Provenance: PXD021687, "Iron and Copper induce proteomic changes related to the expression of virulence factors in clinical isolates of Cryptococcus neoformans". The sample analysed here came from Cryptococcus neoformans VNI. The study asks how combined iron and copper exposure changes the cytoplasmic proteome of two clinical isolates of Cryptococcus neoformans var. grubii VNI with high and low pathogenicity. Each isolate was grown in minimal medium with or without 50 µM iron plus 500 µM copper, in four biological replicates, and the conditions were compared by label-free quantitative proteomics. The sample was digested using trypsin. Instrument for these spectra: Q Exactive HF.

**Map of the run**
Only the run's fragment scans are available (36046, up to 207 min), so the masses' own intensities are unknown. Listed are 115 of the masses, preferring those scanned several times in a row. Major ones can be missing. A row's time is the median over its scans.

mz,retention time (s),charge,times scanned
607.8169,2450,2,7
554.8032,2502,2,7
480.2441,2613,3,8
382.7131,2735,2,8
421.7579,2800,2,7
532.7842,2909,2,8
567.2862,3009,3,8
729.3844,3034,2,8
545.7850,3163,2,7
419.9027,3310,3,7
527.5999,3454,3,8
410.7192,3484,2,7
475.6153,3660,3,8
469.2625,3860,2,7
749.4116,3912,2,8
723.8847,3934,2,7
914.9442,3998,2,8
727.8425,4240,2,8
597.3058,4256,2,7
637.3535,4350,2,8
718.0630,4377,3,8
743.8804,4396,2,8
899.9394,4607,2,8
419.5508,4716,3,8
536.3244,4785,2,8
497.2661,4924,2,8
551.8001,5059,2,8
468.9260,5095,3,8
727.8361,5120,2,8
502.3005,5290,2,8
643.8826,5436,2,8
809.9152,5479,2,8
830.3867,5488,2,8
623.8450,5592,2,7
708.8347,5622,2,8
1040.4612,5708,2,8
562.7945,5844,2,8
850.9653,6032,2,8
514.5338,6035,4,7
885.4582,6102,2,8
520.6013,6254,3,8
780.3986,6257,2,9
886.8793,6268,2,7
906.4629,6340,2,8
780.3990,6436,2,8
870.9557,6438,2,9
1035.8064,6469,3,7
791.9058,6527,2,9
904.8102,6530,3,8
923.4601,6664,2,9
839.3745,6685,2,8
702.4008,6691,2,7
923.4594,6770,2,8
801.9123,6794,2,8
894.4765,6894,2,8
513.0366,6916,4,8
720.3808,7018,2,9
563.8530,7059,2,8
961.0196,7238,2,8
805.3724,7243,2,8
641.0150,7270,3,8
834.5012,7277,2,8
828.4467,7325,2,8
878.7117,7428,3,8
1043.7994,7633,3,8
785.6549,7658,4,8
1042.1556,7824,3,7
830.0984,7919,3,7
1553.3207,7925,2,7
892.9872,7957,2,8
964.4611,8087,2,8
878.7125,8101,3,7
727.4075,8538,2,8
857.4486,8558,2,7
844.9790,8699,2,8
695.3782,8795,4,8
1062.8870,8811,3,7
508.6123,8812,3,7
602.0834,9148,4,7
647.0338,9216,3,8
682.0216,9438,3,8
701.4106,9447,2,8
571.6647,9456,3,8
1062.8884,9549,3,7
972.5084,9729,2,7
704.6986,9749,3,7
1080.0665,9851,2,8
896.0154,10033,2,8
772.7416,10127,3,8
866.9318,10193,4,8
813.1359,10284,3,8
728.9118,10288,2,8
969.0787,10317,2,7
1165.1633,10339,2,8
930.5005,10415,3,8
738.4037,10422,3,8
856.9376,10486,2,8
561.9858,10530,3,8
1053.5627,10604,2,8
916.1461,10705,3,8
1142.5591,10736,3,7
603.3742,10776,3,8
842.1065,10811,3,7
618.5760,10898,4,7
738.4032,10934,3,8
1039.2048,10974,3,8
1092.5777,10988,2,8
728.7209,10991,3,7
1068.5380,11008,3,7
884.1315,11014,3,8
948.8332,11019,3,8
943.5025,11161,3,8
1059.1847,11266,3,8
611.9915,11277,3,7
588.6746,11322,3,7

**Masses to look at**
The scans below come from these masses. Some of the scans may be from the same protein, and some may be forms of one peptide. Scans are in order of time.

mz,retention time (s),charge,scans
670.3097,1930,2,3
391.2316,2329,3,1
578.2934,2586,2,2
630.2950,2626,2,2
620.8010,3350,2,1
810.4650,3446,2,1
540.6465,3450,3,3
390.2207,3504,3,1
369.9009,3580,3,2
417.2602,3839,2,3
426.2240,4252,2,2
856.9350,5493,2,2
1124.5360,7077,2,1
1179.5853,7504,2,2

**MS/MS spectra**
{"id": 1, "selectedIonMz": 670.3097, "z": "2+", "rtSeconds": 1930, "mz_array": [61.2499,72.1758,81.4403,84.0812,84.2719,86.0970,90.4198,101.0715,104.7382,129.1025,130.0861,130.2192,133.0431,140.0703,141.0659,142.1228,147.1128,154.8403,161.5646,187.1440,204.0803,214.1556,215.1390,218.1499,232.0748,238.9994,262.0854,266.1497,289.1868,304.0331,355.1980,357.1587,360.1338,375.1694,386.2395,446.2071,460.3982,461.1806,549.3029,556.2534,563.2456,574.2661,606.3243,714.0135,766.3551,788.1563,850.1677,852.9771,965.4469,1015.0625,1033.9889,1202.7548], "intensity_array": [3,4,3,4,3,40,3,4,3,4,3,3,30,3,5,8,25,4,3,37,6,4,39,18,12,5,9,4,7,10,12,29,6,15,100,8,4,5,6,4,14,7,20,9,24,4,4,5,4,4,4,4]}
Suggested sequence: LTC[Carbamidomethyl]AQC[Carbamidomethyl]GYPAAK (99%)
Source protein: Ribosomal protein L37 (CNAG_03015, J9VGY9)
Peak identities:
m/z 84.0812: K-NH3 immonium
m/z 86.0970: L/I immonium
m/z 101.0715: Q immonium
m/z 129.1025: y1-H2O
m/z 130.0861: y1-NH3
m/z 133.0431: C(cam) immonium
m/z 147.1128: y1
m/z 187.1440: a2
m/z 204.0803: int C[Carbamidomethyl]A-CO
m/z 215.1390: b2
m/z 218.1499: y2
m/z 232.0748: int C[Carbamidomethyl]A
m/z 262.0854: int TC[Carbamidomethyl]
m/z 289.1868: y3
m/z 357.1587: b3-H2O
m/z 360.1338: int C[Carbamidomethyl]AQ
m/z 375.1694: b3
m/z 386.2395: y4
m/z 446.2071: b4
m/z 461.1806: int TC[Carbamidomethyl]AQ
m/z 549.3029: y5
m/z 556.2534: b5-H2O
m/z 563.2456: y10 2+
m/z 574.2661: b5
m/z 606.3243: y6
m/z 766.3551: y7
m/z 965.4469: y9

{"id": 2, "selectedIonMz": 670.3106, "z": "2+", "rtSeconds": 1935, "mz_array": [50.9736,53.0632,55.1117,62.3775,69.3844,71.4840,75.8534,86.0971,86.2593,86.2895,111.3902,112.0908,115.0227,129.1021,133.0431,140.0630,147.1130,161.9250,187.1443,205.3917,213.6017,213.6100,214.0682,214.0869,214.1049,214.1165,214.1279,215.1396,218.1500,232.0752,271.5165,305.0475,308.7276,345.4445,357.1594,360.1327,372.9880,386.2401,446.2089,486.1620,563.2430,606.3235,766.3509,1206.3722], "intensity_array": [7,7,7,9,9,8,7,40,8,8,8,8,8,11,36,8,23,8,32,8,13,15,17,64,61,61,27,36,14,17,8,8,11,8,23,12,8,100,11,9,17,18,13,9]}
Same precursor as scan 1 and at about the same time. The peaks in common include that scan's b2, b4, y1, y2, y4, y6, y7 and y10 2+.
Suggested sequence: LTC[Carbamidomethyl]AQC[Carbamidomethyl]GYPAAK (99%)
Source protein: Ribosomal protein L37 (CNAG_03015, J9VGY9)
Peak identities:
m/z 86.0971: L/I immonium
m/z 129.1021: y1-H2O
m/z 133.0431: C(cam) immonium
m/z 147.1130: y1
m/z 187.1443: a2
m/z 215.1396: b2
m/z 218.1500: y2
m/z 357.1594: b3-H2O
m/z 360.1327: int C[Carbamidomethyl]AQ
m/z 386.2401: y4
m/z 446.2089: b4
m/z 563.2430: y10 2+
m/z 606.3235: y6
m/z 766.3509: y7

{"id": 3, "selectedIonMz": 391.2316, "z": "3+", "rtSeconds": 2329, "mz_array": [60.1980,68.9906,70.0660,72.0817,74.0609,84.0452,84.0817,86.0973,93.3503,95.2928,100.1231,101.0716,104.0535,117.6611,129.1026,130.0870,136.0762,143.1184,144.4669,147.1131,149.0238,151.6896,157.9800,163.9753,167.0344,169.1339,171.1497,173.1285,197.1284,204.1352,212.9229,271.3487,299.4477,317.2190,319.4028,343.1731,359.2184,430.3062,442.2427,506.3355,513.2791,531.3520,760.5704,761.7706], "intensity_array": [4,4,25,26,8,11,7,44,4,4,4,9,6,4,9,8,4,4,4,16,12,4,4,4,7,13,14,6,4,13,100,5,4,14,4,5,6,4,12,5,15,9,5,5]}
Suggested sequence: GREVAQTILGK (99%)
Source protein: Alpha-mannosidase (CNAG_00696, J9VMA8)
Peak identities:
m/z 72.0817: V immonium
m/z 74.0609: y1 2+
m/z 84.0452: E-H2O immonium
m/z 84.0817: K-NH3 immonium
m/z 86.0973: L/I immonium
m/z 101.0716: Q immonium
m/z 129.1026: y1-H2O
m/z 130.0870: y1-NH3
m/z 147.1131: y1
m/z 204.1352: y2
m/z 317.2190: y3
m/z 343.1731: b3
m/z 430.3062: y4
m/z 442.2427: b4
m/z 513.2791: b5
m/z 531.3520: y5

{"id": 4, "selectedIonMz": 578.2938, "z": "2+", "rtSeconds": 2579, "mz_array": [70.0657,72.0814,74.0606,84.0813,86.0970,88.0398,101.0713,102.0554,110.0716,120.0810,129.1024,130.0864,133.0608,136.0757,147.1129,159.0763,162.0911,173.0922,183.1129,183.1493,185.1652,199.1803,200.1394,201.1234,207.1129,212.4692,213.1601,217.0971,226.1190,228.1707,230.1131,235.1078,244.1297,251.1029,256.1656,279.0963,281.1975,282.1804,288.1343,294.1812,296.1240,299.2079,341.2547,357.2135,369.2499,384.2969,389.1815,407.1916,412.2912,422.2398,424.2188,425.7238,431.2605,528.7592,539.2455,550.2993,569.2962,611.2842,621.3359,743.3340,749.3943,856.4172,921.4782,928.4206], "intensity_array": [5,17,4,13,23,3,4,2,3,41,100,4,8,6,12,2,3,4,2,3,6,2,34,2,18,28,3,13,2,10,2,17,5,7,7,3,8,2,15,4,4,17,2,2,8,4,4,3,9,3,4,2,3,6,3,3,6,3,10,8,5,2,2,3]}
Suggested sequence: FSATQAQQFK (99%)
Source protein: Alpha-mannosidase (CNAG_00696, J9VMA8)
Peak identities:
m/z 74.0606: T immonium
m/z 84.0813: K-NH3 immonium
m/z 101.0713: Q immonium
m/z 120.0810: F immonium
m/z 129.1024: y1-H2O
m/z 130.0864: y1-NH3
m/z 147.1129: y1
m/z 207.1129: a2
m/z 217.0971: b2-H2O
m/z 235.1078: b2
m/z 288.1343: b3-H2O
m/z 294.1812: y2
m/z 389.1815: b4-H2O
m/z 407.1916: b4
m/z 422.2398: y3
m/z 425.7238: y7 2+
m/z 550.2993: y4
m/z 621.3359: y5
m/z 749.3943: y6
m/z 921.4782: y8

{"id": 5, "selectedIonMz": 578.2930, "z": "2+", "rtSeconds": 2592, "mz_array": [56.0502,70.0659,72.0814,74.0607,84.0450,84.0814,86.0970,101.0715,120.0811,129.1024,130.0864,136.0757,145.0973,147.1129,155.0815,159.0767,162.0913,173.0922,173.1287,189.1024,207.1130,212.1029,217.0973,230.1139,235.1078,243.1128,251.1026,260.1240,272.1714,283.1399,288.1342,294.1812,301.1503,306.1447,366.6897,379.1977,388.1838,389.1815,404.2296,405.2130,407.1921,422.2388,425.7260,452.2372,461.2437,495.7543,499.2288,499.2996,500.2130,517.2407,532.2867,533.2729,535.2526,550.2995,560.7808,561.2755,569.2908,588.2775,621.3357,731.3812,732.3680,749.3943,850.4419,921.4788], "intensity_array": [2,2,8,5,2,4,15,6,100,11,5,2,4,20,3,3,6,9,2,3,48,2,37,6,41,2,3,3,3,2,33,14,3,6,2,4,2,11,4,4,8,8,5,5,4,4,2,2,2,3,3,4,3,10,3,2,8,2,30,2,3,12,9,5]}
Same precursor as scan 4 and at about the same time. The peaks in common include scan 4's y1, y2, y3, y4, y5, y6, y7 2+ and y8.
Suggested sequence: FSATQAQQFK (99%)
Source protein: Alpha-mannosidase (CNAG_00696, J9VMA8)
Peak identities:
m/z 74.0607: T immonium
m/z 84.0450: Q-NH3 immonium
m/z 84.0814: K-NH3 immonium
m/z 101.0715: Q immonium
m/z 120.0811: F immonium
m/z 129.1024: y1-H2O
m/z 130.0864: y1-NH3
m/z 145.0973: int AT-CO
m/z 147.1129: y1
m/z 155.0815: int AT-H2O
m/z 159.0767: int SA
m/z 173.0922: int AT
m/z 207.1130: a2
m/z 212.1029: int TQ-H2O
m/z 217.0973: b2-H2O
m/z 230.1139: int TQ
m/z 235.1078: b2
m/z 260.1240: int SAT
m/z 283.1399: int ATQ-H2O
m/z 288.1342: b3-H2O
m/z 294.1812: y2
m/z 301.1503: int ATQ
m/z 306.1447: b3
m/z 366.6897: y6-NH3 2+
m/z 379.1977: a4
m/z 388.1838: int SATQ
m/z 389.1815: b4-H2O
m/z 404.2296: y3-H2O
m/z 405.2130: y3-NH3
m/z 407.1921: b4
m/z 422.2388: y3
m/z 425.7260: y7 2+
m/z 452.2372: y8-H2O 2+
m/z 461.2437: y8 2+
m/z 495.7543: y9-H2O 2+
m/z 517.2407: b5-H2O
m/z 532.2867: y4-H2O
m/z 533.2729: y4-NH3
m/z 535.2526: b5
m/z 550.2995: y4
m/z 569.2908: precursor-H2O 2+
m/z 588.2775: b6-H2O
m/z 621.3357: y5
m/z 732.3680: y6-NH3
m/z 749.3943: y6
m/z 850.4419: y7
m/z 921.4788: y8

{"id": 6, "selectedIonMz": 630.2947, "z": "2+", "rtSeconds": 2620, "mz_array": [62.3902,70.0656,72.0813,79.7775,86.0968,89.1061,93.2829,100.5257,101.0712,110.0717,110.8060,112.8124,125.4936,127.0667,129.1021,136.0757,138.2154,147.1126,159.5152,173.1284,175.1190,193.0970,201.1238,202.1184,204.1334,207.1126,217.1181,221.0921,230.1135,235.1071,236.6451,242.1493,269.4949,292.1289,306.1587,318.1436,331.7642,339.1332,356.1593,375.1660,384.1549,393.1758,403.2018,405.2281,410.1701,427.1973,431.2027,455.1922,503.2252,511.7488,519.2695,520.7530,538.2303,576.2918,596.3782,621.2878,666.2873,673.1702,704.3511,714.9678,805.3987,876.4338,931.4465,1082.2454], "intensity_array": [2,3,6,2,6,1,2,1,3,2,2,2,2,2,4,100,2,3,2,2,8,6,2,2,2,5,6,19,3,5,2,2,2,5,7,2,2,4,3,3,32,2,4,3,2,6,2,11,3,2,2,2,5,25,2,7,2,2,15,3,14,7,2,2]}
Suggested sequence: YGYATQGNVMR (99%)
Source protein: Alpha-mannosidase (CNAG_00696, J9VMA8)
Peak identities:
m/z 72.0813: V immonium
m/z 101.0712: Q immonium
m/z 136.0757: Y immonium
m/z 175.1190: y1
m/z 193.0970: a2
m/z 202.1184: int TQ-CO
m/z 207.1126: int YA-CO
m/z 221.0921: b2
m/z 230.1135: int TQ
m/z 235.1071: int YA
m/z 292.1289: int GYA
m/z 306.1587: y2
m/z 356.1593: a3
m/z 384.1549: b3
m/z 393.1758: int GYAT
m/z 403.2018: y7 2+
m/z 405.2281: y3
m/z 427.1973: a4
m/z 455.1922: b4
m/z 519.2695: y4
m/z 538.2303: b5-H2O
m/z 576.2918: y5
m/z 621.2878: precursor-H2O 2+
m/z 666.2873: b6-H2O
m/z 704.3511: y6
m/z 805.3987: y7
m/z 876.4338: y8

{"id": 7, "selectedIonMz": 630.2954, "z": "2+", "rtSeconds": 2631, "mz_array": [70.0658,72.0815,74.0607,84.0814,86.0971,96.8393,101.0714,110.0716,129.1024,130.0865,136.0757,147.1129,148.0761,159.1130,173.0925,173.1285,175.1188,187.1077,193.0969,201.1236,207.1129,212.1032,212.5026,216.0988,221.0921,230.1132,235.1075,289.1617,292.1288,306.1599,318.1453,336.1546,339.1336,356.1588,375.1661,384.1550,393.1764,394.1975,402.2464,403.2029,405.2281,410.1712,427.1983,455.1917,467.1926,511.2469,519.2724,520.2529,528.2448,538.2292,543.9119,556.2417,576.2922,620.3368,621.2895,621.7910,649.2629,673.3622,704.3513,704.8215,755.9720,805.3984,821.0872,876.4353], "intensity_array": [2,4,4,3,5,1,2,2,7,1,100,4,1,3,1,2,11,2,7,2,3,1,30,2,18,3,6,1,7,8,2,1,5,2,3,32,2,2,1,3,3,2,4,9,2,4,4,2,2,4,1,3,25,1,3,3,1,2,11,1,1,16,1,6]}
The same precursor as scan 6 and at about the same time. The peaks in common include that scan's y2, y3, y4, y5, y6, y7, y7 2+ and y8.
Suggested sequence: YGYATQGNVMR (99%)
Source protein: Alpha-mannosidase (CNAG_00696, J9VMA8)
Peak identities:
m/z 72.0815: V immonium
m/z 74.0607: T immonium
m/z 101.0714: Q immonium
m/z 136.0757: Y immonium
m/z 173.0925: int AT
m/z 175.1188: y1
m/z 193.0969: a2
m/z 207.1129: int YA-CO
m/z 212.1032: int TQ-H2O
m/z 221.0921: b2
m/z 230.1132: int TQ
m/z 235.1075: int YA
m/z 292.1288: int GYA
m/z 306.1599: y2
m/z 318.1453: int YAT-H2O
m/z 336.1546: int YAT
m/z 356.1588: a3
m/z 384.1550: b3
m/z 393.1764: int GYAT
m/z 394.1975: y7-H2O 2+
m/z 403.2029: y7 2+
m/z 405.2281: y3
m/z 427.1983: a4
m/z 455.1917: b4
m/z 511.2469: y9-H2O 2+
m/z 519.2724: y4
m/z 520.2529: y9 2+
m/z 528.2448: a5
m/z 538.2292: b5-H2O
m/z 556.2417: b5
m/z 576.2922: y5
m/z 621.2895: precursor-H2O 2+
m/z 621.7910: precursor-H2O 2+ isotope
m/z 704.3513: y6
m/z 805.3984: y7
m/z 876.4353: y8

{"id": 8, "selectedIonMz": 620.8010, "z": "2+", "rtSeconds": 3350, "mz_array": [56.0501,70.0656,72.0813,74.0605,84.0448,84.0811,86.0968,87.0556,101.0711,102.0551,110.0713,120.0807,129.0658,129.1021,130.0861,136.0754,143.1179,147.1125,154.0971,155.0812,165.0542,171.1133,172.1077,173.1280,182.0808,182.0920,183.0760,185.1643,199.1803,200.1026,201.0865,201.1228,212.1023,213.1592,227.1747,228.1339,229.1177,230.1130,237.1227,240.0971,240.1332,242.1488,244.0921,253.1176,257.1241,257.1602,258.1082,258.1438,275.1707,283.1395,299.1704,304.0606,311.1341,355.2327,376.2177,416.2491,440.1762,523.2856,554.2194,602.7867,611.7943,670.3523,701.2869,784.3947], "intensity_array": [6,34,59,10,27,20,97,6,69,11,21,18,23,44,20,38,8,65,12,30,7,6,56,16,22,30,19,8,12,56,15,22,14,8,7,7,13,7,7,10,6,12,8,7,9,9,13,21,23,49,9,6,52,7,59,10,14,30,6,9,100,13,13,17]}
Suggested sequence: QAGAENFFTQK (99%)
Source protein: Alpha-mannosidase (CNAG_00696, J9VMA8)
Peak identities:
m/z 74.0605: T immonium
m/z 84.0448: E-H2O immonium
m/z 84.0811: K-NH3 immonium
m/z 87.0556: N immonium
m/z 101.0711: a1
m/z 102.0551: E immonium
m/z 120.0807: F immonium
m/z 129.0658: int AG
m/z 129.1021: y1-H2O
m/z 130.0861: y1-NH3
m/z 147.1125: y1
m/z 172.1077: a2
m/z 182.0920: b2-H2O
m/z 183.0760: b2-NH3
m/z 200.1026: b2
m/z 201.0865: int AE
m/z 212.1023: int TQ-H2O
m/z 230.1130: int TQ
m/z 240.0971: b3-NH3
m/z 244.0921: int EN
m/z 257.1241: b3
m/z 257.1602: y2-H2O
m/z 258.1082: int GAE
m/z 258.1438: y2-NH3
m/z 275.1707: y2
m/z 311.1341: b4-NH3
m/z 376.2177: y3
m/z 440.1762: b5-NH3
m/z 523.2856: y4
m/z 554.2194: b6-NH3
m/z 611.7943: precursor-H2O 2+
m/z 670.3523: y5
m/z 701.2869: b7-NH3
m/z 784.3947: y6

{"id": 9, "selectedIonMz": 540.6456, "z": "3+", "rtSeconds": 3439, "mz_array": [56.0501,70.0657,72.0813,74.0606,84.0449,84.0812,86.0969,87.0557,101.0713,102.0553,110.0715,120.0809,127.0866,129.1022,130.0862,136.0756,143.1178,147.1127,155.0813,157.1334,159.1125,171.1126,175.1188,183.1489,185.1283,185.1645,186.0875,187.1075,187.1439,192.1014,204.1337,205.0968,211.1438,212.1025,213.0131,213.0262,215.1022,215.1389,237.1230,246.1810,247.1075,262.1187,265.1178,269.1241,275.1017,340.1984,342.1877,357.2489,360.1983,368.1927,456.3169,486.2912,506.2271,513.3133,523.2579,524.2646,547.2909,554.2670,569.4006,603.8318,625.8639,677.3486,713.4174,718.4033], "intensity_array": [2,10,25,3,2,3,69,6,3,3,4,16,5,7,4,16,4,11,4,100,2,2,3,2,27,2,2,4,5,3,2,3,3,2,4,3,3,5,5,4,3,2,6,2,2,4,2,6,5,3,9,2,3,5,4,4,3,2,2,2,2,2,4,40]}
Suggested sequence: AIGQRPDAGGQLPLVK (90%)
Source protein: Alpha-mannosidase (CNAG_00696, J9VMA8)
Peak identities:
m/z 70.0657: P immonium
m/z 72.0813: V immonium
m/z 74.0606: y1 2+
m/z 84.0449: Q-NH3 immonium
m/z 84.0812: K-NH3 immonium
m/z 86.0969: L/I immonium
m/z 101.0713: Q immonium
m/z 129.1022: y1-H2O
m/z 130.0862: y1-NH3
m/z 143.1178: int IG-CO
m/z 147.1127: y1
m/z 157.1334: a2
m/z 171.1126: int IG
m/z 183.1489: int LP-CO
m/z 185.1283: b2
m/z 186.0875: int GQ
m/z 211.1438: int LP
m/z 246.1810: y2
m/z 342.1877: int GQR
m/z 456.3169: y4
m/z 569.4006: y5
m/z 625.8639: y12 2+
m/z 718.4033: y14 2+

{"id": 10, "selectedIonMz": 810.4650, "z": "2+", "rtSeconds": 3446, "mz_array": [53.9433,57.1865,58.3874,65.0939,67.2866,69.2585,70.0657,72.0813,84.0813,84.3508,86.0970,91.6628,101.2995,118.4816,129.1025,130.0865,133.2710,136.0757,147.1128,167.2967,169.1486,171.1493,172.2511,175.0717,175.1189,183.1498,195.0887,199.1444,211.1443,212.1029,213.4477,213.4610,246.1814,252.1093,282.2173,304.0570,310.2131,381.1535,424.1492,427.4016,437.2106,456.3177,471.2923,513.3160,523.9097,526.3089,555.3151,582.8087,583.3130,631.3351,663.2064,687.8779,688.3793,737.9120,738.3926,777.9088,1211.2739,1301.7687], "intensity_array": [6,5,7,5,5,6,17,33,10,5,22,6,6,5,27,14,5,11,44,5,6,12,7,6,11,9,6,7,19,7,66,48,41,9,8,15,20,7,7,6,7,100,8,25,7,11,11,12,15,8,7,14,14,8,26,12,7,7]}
The same neutral mass as scan 9, in a different charge state and at about the same time. Shared peaks include scan 9's y1, y2 and y4.
Suggested sequence: AIGQRPDAGGQLPLVK (90%)
Source protein: Alpha-mannosidase (CNAG_00696, J9VMA8)
Peak identities:
m/z 70.0657: P immonium
m/z 72.0813: V immonium
m/z 84.0813: K-NH3 immonium
m/z 86.0970: L/I immonium
m/z 129.1025: y1-H2O
m/z 130.0865: y1-NH3
m/z 147.1128: y1
m/z 246.1814: y2
m/z 310.2131: int PLV
m/z 456.3177: y4
m/z 526.3089: b5
m/z 582.8087: b12 2+
m/z 583.3130: b12 2+ isotope
m/z 631.3351: b13 2+
m/z 687.8779: b14 2+
m/z 688.3793: b14 2+ isotope
m/z 738.3926: b7

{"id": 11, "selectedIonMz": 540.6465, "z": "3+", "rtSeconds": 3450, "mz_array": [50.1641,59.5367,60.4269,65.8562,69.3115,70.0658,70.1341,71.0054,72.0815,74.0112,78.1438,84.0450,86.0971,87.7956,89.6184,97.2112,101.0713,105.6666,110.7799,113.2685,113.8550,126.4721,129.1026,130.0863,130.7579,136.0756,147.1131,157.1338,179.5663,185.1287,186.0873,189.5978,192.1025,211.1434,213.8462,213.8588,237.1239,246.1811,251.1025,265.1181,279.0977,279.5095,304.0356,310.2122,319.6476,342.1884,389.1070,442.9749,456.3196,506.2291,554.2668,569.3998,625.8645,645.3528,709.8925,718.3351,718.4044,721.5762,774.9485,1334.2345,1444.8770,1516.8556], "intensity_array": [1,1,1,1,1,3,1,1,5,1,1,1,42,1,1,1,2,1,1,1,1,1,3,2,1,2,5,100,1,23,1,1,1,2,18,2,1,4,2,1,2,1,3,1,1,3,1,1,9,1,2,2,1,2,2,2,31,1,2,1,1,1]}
Same neutral mass as scan 10, in a different charge state and at about the same time. Shared peaks include scan 10's y1, y2 and y4.
Suggested sequence: AIGQRPDAGGQLPLVK (90%)
Source protein: Alpha-mannosidase (CNAG_00696, J9VMA8)
Peak identities:
m/z 70.0658: P immonium
m/z 72.0815: V immonium
m/z 84.0450: Q-NH3 immonium
m/z 86.0971: L/I immonium
m/z 101.0713: Q immonium
m/z 129.1026: y1-H2O
m/z 130.0863: y1-NH3
m/z 147.1131: y1
m/z 157.1338: a2
m/z 185.1287: b2
m/z 186.0873: int GQ
m/z 211.1434: int LP
m/z 246.1811: y2
m/z 310.2122: int PLV
m/z 342.1884: int GQR
m/z 456.3196: y4
m/z 569.3998: y5
m/z 625.8645: y12 2+
m/z 709.8925: y14-NH3 2+
m/z 718.4044: y14 2+
m/z 774.9485: y15 2+

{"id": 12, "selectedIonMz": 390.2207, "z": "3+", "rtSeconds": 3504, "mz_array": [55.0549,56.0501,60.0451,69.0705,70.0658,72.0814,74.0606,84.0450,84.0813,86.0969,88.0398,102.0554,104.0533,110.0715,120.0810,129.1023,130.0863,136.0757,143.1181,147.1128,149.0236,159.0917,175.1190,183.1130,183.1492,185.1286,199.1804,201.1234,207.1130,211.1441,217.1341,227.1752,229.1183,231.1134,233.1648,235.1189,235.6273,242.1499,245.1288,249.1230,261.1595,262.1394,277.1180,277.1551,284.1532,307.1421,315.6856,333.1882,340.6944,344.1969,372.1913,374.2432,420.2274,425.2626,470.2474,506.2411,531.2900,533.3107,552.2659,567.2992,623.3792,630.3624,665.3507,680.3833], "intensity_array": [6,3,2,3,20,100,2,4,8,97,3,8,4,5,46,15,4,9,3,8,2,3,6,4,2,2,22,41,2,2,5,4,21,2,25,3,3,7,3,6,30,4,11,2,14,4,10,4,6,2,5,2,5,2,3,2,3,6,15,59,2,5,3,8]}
Suggested sequence: VEFIIPHSAR (99%)
Source protein: Alpha-mannosidase (CNAG_00696, J9VMA8)
Peak identities:
m/z 60.0451: S immonium
m/z 70.0658: P immonium
m/z 72.0814: V immonium
m/z 84.0450: E-H2O immonium
m/z 86.0969: L/I immonium
m/z 102.0554: E immonium
m/z 110.0715: H immonium
m/z 120.0810: F immonium
m/z 175.1190: y1
m/z 183.1492: int IP-CO
m/z 199.1804: int II-CO
m/z 201.1234: a2
m/z 211.1441: int IP
m/z 227.1752: int II
m/z 229.1183: b2
m/z 233.1648: int FI-CO
m/z 235.1189: int PH
m/z 235.6273: y4 2+
m/z 249.1230: int EF-CO
m/z 261.1595: int FI
m/z 277.1180: int EF
m/z 284.1532: y5 2+
m/z 333.1882: y3
m/z 340.6944: y6 2+
m/z 374.2432: int FII
m/z 470.2474: y4
m/z 567.2992: y5
m/z 680.3833: y6

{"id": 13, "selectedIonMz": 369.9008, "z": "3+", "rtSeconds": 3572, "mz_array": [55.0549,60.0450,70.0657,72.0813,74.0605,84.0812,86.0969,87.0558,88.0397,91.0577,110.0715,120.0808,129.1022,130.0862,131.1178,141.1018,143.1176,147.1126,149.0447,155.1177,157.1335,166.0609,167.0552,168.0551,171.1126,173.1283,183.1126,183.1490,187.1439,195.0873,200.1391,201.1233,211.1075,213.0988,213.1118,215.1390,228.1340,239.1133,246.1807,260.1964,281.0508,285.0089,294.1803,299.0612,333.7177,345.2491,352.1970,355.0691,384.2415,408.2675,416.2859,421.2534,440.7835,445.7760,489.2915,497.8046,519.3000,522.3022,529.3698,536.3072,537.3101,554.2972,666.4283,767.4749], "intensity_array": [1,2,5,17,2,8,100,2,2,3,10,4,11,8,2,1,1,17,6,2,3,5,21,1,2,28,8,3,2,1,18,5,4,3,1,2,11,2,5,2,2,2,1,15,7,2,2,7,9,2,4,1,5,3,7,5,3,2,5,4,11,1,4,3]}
Suggested sequence: LNITHLAVVK (99%)
Source protein: Alpha-mannosidase (CNAG_00696, J9VMA8)
Peak identities:
m/z 72.0813: V immonium
m/z 74.0605: y1 2+
m/z 84.0812: K-NH3 immonium
m/z 86.0969: L/I immonium
m/z 87.0558: N immonium
m/z 110.0715: H immonium
m/z 129.1022: y1-H2O
m/z 130.0862: y1-NH3
m/z 143.1176: int AV-CO
m/z 147.1126: y1
m/z 171.1126: int AV
m/z 173.1283: y3 2+
m/z 187.1439: int IT-CO
m/z 200.1391: a2
m/z 211.1075: b2-NH3
m/z 215.1390: int IT
m/z 228.1340: b2
m/z 239.1133: int TH
m/z 246.1807: y2
m/z 333.7177: y6 2+
m/z 345.2491: y3
m/z 352.1970: int ITH
m/z 384.2415: y7 2+
m/z 416.2859: y4
m/z 421.2534: int HLAV
m/z 440.7835: y8 2+
m/z 489.2915: y9-NH3 2+
m/z 497.8046: y9 2+
m/z 529.3698: y5
m/z 666.4283: y6
m/z 767.4749: y7

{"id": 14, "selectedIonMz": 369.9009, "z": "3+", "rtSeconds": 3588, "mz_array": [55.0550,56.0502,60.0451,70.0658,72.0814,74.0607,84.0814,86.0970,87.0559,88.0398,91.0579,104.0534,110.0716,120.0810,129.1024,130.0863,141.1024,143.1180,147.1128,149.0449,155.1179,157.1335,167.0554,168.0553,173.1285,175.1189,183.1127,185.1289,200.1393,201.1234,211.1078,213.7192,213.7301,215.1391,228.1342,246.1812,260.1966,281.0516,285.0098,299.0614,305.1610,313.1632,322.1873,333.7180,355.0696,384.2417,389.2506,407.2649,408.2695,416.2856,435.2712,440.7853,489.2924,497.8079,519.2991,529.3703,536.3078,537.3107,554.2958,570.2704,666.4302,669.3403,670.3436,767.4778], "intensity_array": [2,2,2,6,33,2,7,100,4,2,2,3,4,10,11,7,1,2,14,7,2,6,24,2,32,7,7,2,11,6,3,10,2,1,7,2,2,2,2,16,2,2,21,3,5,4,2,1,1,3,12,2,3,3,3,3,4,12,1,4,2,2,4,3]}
Same precursor as scan 13 and at about the same time. The peaks in common include that scan's y4, y5, y6, y6 2+, y7, y7 2+, y8 2+ and y9 2+.
Suggested sequence: LNITHLAVVK (99%)
Source protein: Alpha-mannosidase (CNAG_00696, J9VMA8)
Peak identities:
m/z 72.0814: V immonium
m/z 74.0607: y1 2+
m/z 84.0814: K-NH3 immonium
m/z 86.0970: L/I immonium
m/z 87.0559: N immonium
m/z 110.0716: H immonium
m/z 129.1024: y1-H2O
m/z 130.0863: y1-NH3
m/z 147.1128: y1
m/z 157.1335: int LA-CO
m/z 173.1285: y3 2+
m/z 185.1289: int LA
m/z 200.1393: a2
m/z 211.1078: b2-NH3
m/z 215.1391: int IT
m/z 228.1342: b2
m/z 246.1812: y2
m/z 322.1873: int HLA
m/z 333.7180: y6 2+
m/z 384.2417: y7 2+
m/z 416.2856: y4
m/z 440.7853: y8 2+
m/z 489.2924: y9-NH3 2+
m/z 497.8079: y9 2+
m/z 529.3703: y5
m/z 666.4302: y6
m/z 767.4778: y7

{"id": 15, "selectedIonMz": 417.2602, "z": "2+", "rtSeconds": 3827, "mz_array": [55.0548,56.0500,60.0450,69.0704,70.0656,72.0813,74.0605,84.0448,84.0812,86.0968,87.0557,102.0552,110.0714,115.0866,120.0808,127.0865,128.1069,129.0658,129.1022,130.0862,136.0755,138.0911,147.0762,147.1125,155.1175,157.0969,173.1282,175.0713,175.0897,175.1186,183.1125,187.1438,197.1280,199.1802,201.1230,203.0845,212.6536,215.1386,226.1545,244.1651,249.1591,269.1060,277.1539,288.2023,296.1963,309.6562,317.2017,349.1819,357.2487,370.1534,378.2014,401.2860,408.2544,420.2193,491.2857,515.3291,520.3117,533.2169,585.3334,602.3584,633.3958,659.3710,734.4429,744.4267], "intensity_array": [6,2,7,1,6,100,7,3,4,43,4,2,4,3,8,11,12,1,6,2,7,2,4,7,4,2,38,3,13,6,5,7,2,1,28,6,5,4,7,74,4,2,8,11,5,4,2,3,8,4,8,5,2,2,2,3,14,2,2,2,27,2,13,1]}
Suggested sequence: VTLYIPK (99%)
Source protein: Alpha-mannosidase (CNAG_00696, J9VMA8)
Peak identities:
m/z 70.0656: P immonium
m/z 72.0813: V immonium
m/z 74.0605: T immonium
m/z 84.0812: K-NH3 immonium
m/z 86.0968: L/I immonium
m/z 129.1022: y1-H2O
m/z 130.0862: y1-NH3
m/z 136.0755: Y immonium
m/z 147.1125: y1
m/z 173.1282: a2
m/z 183.1125: b2-H2O
m/z 187.1438: int TL-CO
m/z 197.1280: int TL-H2O
m/z 201.1230: b2
m/z 215.1386: int TL
m/z 226.1545: y2-H2O
m/z 244.1651: y2
m/z 249.1591: int LY-CO
m/z 277.1539: int LY
m/z 296.1963: b3-H2O
m/z 317.2017: y5 2+
m/z 357.2487: y3
m/z 378.2014: int TLY
m/z 408.2544: precursor-H2O 2+
m/z 491.2857: int TLYI
m/z 520.3117: y4
m/z 633.3958: y5
m/z 734.4429: y6
Probable co-eluting peptide: TMHYISNILR, charge 3, m/z 416.56; its peaks: y1 175.1186, y2 288.2023, b3 370.1534, y3 401.2860, y4 515.3291, b4 533.2169, y5 602.3584

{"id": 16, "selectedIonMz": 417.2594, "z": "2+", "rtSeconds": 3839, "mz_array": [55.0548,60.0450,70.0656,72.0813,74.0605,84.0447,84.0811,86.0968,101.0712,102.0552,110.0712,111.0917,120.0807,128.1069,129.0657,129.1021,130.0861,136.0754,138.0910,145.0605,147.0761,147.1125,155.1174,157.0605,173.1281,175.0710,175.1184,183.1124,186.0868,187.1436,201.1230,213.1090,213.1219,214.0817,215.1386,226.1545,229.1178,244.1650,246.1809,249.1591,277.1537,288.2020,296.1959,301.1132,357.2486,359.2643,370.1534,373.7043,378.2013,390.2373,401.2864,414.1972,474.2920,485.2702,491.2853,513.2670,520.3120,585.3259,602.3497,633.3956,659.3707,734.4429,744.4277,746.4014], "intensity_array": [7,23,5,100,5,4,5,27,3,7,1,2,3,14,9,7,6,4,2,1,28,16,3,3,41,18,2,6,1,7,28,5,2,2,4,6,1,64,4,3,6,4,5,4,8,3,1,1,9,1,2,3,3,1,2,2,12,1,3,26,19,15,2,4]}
The same precursor as scan 15 and at about the same time. Shared peaks include that scan's b2, y1, y2, y3, y4, y5 and y6.
Suggested sequence: VTLYIPK (99%)
Source protein: Alpha-mannosidase (CNAG_00696, J9VMA8)
Peak identities:
m/z 70.0656: P immonium
m/z 72.0813: V immonium
m/z 74.0605: T immonium
m/z 84.0811: K-NH3 immonium
m/z 86.0968: L/I immonium
m/z 129.1021: y1-H2O
m/z 130.0861: y1-NH3
m/z 136.0754: Y immonium
m/z 147.1125: y1
m/z 173.1281: a2
m/z 183.1124: b2-H2O
m/z 187.1436: int TL-CO
m/z 201.1230: b2
m/z 215.1386: int TL
m/z 226.1545: y2-H2O
m/z 244.1650: y2
m/z 249.1591: int LY-CO
m/z 277.1537: int LY
m/z 296.1959: b3-H2O
m/z 357.2486: y3
m/z 378.2013: int TLY
m/z 390.2373: int LYI
m/z 491.2853: int TLYI
m/z 520.3120: y4
m/z 633.3956: y5
m/z 734.4429: y6

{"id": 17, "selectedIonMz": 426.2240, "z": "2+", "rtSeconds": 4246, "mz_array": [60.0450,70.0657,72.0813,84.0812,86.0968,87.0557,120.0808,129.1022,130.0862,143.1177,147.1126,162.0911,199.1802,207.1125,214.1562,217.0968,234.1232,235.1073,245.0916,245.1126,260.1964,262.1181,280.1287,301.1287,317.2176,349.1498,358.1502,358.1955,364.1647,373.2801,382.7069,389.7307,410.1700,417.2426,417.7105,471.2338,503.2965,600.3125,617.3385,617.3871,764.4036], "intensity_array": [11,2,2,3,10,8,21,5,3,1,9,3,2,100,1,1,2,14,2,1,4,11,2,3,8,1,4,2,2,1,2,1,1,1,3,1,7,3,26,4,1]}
Suggested sequence: SFNWGLK (99%)
Source protein: Ribosomal protein L37 (CNAG_03015, J9VGY9)
Peak identities:
m/z 60.0450: a1
m/z 84.0812: K-NH3 immonium
m/z 86.0968: L/I immonium
m/z 87.0557: N immonium
m/z 120.0808: F immonium
m/z 129.1022: y1-H2O
m/z 130.0862: y1-NH3
m/z 147.1126: y1
m/z 207.1125: a2
m/z 217.0968: b2-H2O
m/z 234.1232: int FN-CO
m/z 235.1073: b2
m/z 260.1964: y2
m/z 262.1181: int FN
m/z 301.1287: int NW
m/z 317.2176: y3
m/z 349.1498: b3
m/z 358.1502: int NWG
m/z 382.7069: y6 2+
m/z 417.7105: precursor-NH3 2+
m/z 471.2338: int NWGL
m/z 503.2965: y4
m/z 600.3125: y5-NH3
m/z 617.3385: y5
m/z 764.4036: y6

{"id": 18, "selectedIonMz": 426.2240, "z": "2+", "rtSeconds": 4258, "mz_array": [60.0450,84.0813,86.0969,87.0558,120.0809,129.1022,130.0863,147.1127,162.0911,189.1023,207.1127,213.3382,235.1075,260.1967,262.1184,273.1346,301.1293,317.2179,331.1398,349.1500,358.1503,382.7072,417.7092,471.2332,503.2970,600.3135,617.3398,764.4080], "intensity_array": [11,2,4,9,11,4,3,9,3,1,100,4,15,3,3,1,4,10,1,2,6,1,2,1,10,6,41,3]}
The same precursor as scan 17 and at about the same time. Shared peaks include that scan's b3, y1, y2, y3, y4, y5, y6 and y6 2+.
Suggested sequence: SFNWGLK (99%)
Source protein: Ribosomal protein L37 (CNAG_03015, J9VGY9)
Peak identities:
m/z 60.0450: a1
m/z 84.0813: K-NH3 immonium
m/z 86.0969: L/I immonium
m/z 87.0558: N immonium
m/z 120.0809: F immonium
m/z 129.1022: y1-H2O
m/z 130.0863: y1-NH3
m/z 147.1127: y1
m/z 207.1127: a2
m/z 235.1075: b2
m/z 260.1967: y2
m/z 262.1184: int FN
m/z 273.1346: int NW-CO
m/z 301.1293: int NW
m/z 317.2179: y3
m/z 331.1398: b3-H2O
m/z 349.1500: b3
m/z 358.1503: int NWG
m/z 382.7072: y6 2+
m/z 417.7092: precursor-NH3 2+
m/z 471.2332: int NWGL
m/z 503.2970: y4
m/z 600.3135: y5-NH3
m/z 617.3398: y5
m/z 764.4080: y6

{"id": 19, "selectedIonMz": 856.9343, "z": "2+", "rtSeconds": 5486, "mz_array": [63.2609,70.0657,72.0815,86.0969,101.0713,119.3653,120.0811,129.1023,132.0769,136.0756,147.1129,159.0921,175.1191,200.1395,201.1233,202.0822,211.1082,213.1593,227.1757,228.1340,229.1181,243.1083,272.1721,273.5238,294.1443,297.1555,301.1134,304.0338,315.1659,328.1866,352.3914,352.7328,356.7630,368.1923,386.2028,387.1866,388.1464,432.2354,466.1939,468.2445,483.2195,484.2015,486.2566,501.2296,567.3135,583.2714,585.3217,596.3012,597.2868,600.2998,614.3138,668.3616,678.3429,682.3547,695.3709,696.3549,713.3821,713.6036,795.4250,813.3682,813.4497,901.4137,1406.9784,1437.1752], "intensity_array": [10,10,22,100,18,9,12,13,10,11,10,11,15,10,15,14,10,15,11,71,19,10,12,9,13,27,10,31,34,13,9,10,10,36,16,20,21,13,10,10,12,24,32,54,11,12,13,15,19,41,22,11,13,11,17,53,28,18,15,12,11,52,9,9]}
Suggested sequence: LNSADLVVPNEEAWR (99%)
Source protein: Alpha-mannosidase (CNAG_00696, J9VMA8)
Peak identities:
m/z 70.0657: P immonium
m/z 72.0815: V immonium
m/z 86.0969: L/I immonium
m/z 159.0921: W immonium
m/z 175.1191: y1
m/z 200.1395: a2
m/z 201.1233: int DL-CO
m/z 202.0822: int NS
m/z 211.1082: b2-NH3
m/z 213.1593: int LV
m/z 228.1340: b2
m/z 229.1181: int DL
m/z 297.1555: b3-H2O
m/z 315.1659: b3
m/z 328.1866: int DLV
m/z 368.1923: b4-H2O
m/z 386.2028: b4
m/z 387.1866: int SADL
m/z 388.1464: int NSAD
m/z 432.2354: y3
m/z 483.2195: b5-H2O
m/z 484.2015: b5-NH3
m/z 501.2296: b5
m/z 596.3012: b6-H2O
m/z 597.2868: b6-NH3
m/z 614.3138: b6
m/z 695.3709: b7-H2O
m/z 696.3549: b7-NH3
m/z 713.3821: b7
m/z 795.4250: b8-NH3
m/z 901.4137: y7

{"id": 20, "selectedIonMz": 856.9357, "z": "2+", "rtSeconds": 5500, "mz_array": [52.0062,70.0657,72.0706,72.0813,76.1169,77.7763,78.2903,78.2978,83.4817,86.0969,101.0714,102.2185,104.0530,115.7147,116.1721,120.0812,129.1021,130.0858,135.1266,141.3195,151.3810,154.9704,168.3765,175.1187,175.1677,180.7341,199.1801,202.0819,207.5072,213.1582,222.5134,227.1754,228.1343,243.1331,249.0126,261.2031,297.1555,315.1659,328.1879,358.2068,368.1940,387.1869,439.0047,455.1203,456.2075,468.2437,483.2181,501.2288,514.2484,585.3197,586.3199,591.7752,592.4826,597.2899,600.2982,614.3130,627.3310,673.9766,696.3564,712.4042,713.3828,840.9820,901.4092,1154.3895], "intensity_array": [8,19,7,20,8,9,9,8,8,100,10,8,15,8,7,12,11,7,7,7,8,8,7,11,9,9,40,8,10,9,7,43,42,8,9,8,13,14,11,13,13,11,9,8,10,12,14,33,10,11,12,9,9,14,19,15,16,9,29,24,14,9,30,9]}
Same precursor as scan 19 and at about the same time. Shared peaks include that scan's b2, b3, b5, b6, b7, y1 and y7.
Suggested sequence: LNSADLVVPNEEAWR (99%)
Source protein: Alpha-mannosidase (CNAG_00696, J9VMA8)
Peak identities:
m/z 70.0657: P immonium
m/z 72.0813: V immonium
m/z 86.0969: L/I immonium
m/z 175.1187: y1
m/z 202.0819: int NS
m/z 213.1582: int LV
m/z 228.1343: b2
m/z 297.1555: b3-H2O
m/z 315.1659: b3
m/z 328.1879: int DLV
m/z 368.1940: b4-H2O
m/z 387.1869: int SADL
m/z 483.2181: b5-H2O
m/z 501.2288: b5
m/z 586.3199: a6
m/z 597.2899: b6-NH3
m/z 614.3130: b6
m/z 696.3564: b7-NH3
m/z 713.3828: b7
m/z 901.4092: y7

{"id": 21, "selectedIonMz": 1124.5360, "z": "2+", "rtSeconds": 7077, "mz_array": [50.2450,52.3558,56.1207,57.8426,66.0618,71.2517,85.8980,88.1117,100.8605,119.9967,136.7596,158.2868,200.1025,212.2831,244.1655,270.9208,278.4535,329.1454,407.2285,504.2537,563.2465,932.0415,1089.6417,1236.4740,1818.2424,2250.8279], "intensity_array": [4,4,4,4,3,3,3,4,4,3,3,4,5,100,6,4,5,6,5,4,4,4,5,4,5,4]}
Suggested sequence: QAEYAATIASLVDTDYEYPK (90%)
Source protein: Alpha-mannosidase (CNAG_00696, J9VMA8)
Peak identities:
m/z 200.1025: b2
m/z 244.1655: y2
m/z 329.1454: b3
m/z 407.2285: y3
m/z 563.2465: b5

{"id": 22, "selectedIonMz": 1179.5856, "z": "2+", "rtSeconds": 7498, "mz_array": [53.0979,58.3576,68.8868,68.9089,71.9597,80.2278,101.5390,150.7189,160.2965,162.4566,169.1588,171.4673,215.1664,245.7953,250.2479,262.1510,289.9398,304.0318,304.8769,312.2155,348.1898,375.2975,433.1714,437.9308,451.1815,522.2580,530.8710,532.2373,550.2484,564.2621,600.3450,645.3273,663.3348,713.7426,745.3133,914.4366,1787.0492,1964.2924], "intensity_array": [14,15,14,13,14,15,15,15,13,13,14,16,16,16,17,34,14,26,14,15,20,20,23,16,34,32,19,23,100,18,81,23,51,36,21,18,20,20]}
Suggested sequence: SDTFVLPDTFGYSSQLPQISR (90%)
Source protein: Alpha-mannosidase (CNAG_00696, J9VMA8)
Peak identities:
m/z 262.1510: y2
m/z 348.1898: int TFV
m/z 433.1714: b4-H2O
m/z 451.1815: b4
m/z 522.2580: a5
m/z 532.2373: b5-H2O
m/z 550.2484: b5
m/z 600.3450: y5
m/z 645.3273: b6-H2O
m/z 663.3348: b6

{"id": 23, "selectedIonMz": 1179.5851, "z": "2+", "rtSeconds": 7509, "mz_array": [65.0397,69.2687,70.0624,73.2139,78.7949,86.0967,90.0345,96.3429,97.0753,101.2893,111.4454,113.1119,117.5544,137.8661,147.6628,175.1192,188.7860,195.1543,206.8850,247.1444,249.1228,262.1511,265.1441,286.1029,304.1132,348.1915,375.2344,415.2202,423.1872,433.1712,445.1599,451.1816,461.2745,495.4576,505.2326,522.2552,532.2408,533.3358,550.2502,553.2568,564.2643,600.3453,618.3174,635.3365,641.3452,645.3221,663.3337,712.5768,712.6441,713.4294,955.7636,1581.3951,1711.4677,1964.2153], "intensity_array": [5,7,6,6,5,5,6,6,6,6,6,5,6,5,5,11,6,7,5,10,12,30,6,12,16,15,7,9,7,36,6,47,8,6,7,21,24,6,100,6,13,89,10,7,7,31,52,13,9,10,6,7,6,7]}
Same precursor as scan 22 and at about the same time. Shared peaks include that scan's b4, b5, b6, y2 and y5.
Suggested sequence: SDTFVLPDTFGYSSQLPQISR (99%)
Source protein: Alpha-mannosidase (CNAG_00696, J9VMA8)
Peak identities:
m/z 86.0967: L/I immonium
m/z 175.1192: y1
m/z 247.1444: int FV
m/z 249.1228: int TF
m/z 262.1511: y2
m/z 286.1029: b3-H2O
m/z 304.1132: b3
m/z 348.1915: int TFV
m/z 375.2344: y3
m/z 423.1872: a4
m/z 433.1712: b4-H2O
m/z 451.1816: b4
m/z 461.2745: int TFVL
m/z 522.2552: a5
m/z 532.2408: b5-H2O
m/z 550.2502: b5
m/z 600.3453: y5
m/z 618.3174: y11 2+
m/z 635.3365: a6
m/z 645.3221: b6-H2O
m/z 663.3337: b6
m/z 713.4294: y6

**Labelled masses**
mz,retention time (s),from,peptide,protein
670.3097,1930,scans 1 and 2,LTC[Carbamidomethyl]AQC[Carbamidomethyl]GYPAAK,Ribosomal protein L37 (J9VGY9)
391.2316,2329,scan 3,GREVAQTILGK,Alpha-mannosidase (J9VMA8)
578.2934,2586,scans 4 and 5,FSATQAQQFK,Alpha-mannosidase (J9VMA8)
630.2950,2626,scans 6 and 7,YGYATQGNVMR,Alpha-mannosidase (J9VMA8)
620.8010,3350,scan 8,QAGAENFFTQK,Alpha-mannosidase (J9VMA8)
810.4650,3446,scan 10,AIGQRPDAGGQLPLVK,Alpha-mannosidase (J9VMA8)
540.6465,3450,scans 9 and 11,AIGQRPDAGGQLPLVK,Alpha-mannosidase (J9VMA8)
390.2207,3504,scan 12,VEFIIPHSAR,Alpha-mannosidase (J9VMA8)
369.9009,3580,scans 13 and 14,LNITHLAVVK,Alpha-mannosidase (J9VMA8)
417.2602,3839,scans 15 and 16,VTLYIPK,Alpha-mannosidase (J9VMA8)
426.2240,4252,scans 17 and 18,SFNWGLK,Ribosomal protein L37 (J9VGY9)
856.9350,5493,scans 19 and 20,LNSADLVVPNEEAWR,Alpha-mannosidase (J9VMA8)
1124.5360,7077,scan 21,QAEYAATIASLVDTDYEYPK,Alpha-mannosidase (J9VMA8)
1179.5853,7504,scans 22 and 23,SDTFVLPDTFGYSSQLPQISR,Alpha-mannosidase (J9VMA8)

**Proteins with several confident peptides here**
- Scans 1, 2, 17 and 18: 2 peptides of Ribosomal protein L37 (CNAG_03015, J9VGY9). These scans cover residues 32-43 and 46-52 of its 91 residues.
- Scans 3, 4, 5, 6, 7, 8, 9, 10, 11, 12, 13, 14, 15, 16, 19, 20, 21, 22 and 23: 11 peptides of Alpha-mannosidase (CNAG_00696, J9VMA8). These scans cover residues 104-110, 151-160, 193-207, 254-264, 326-335, 396-427, 512-527, 584-603, 939-949 and 1064-1073 of its 1147 residues.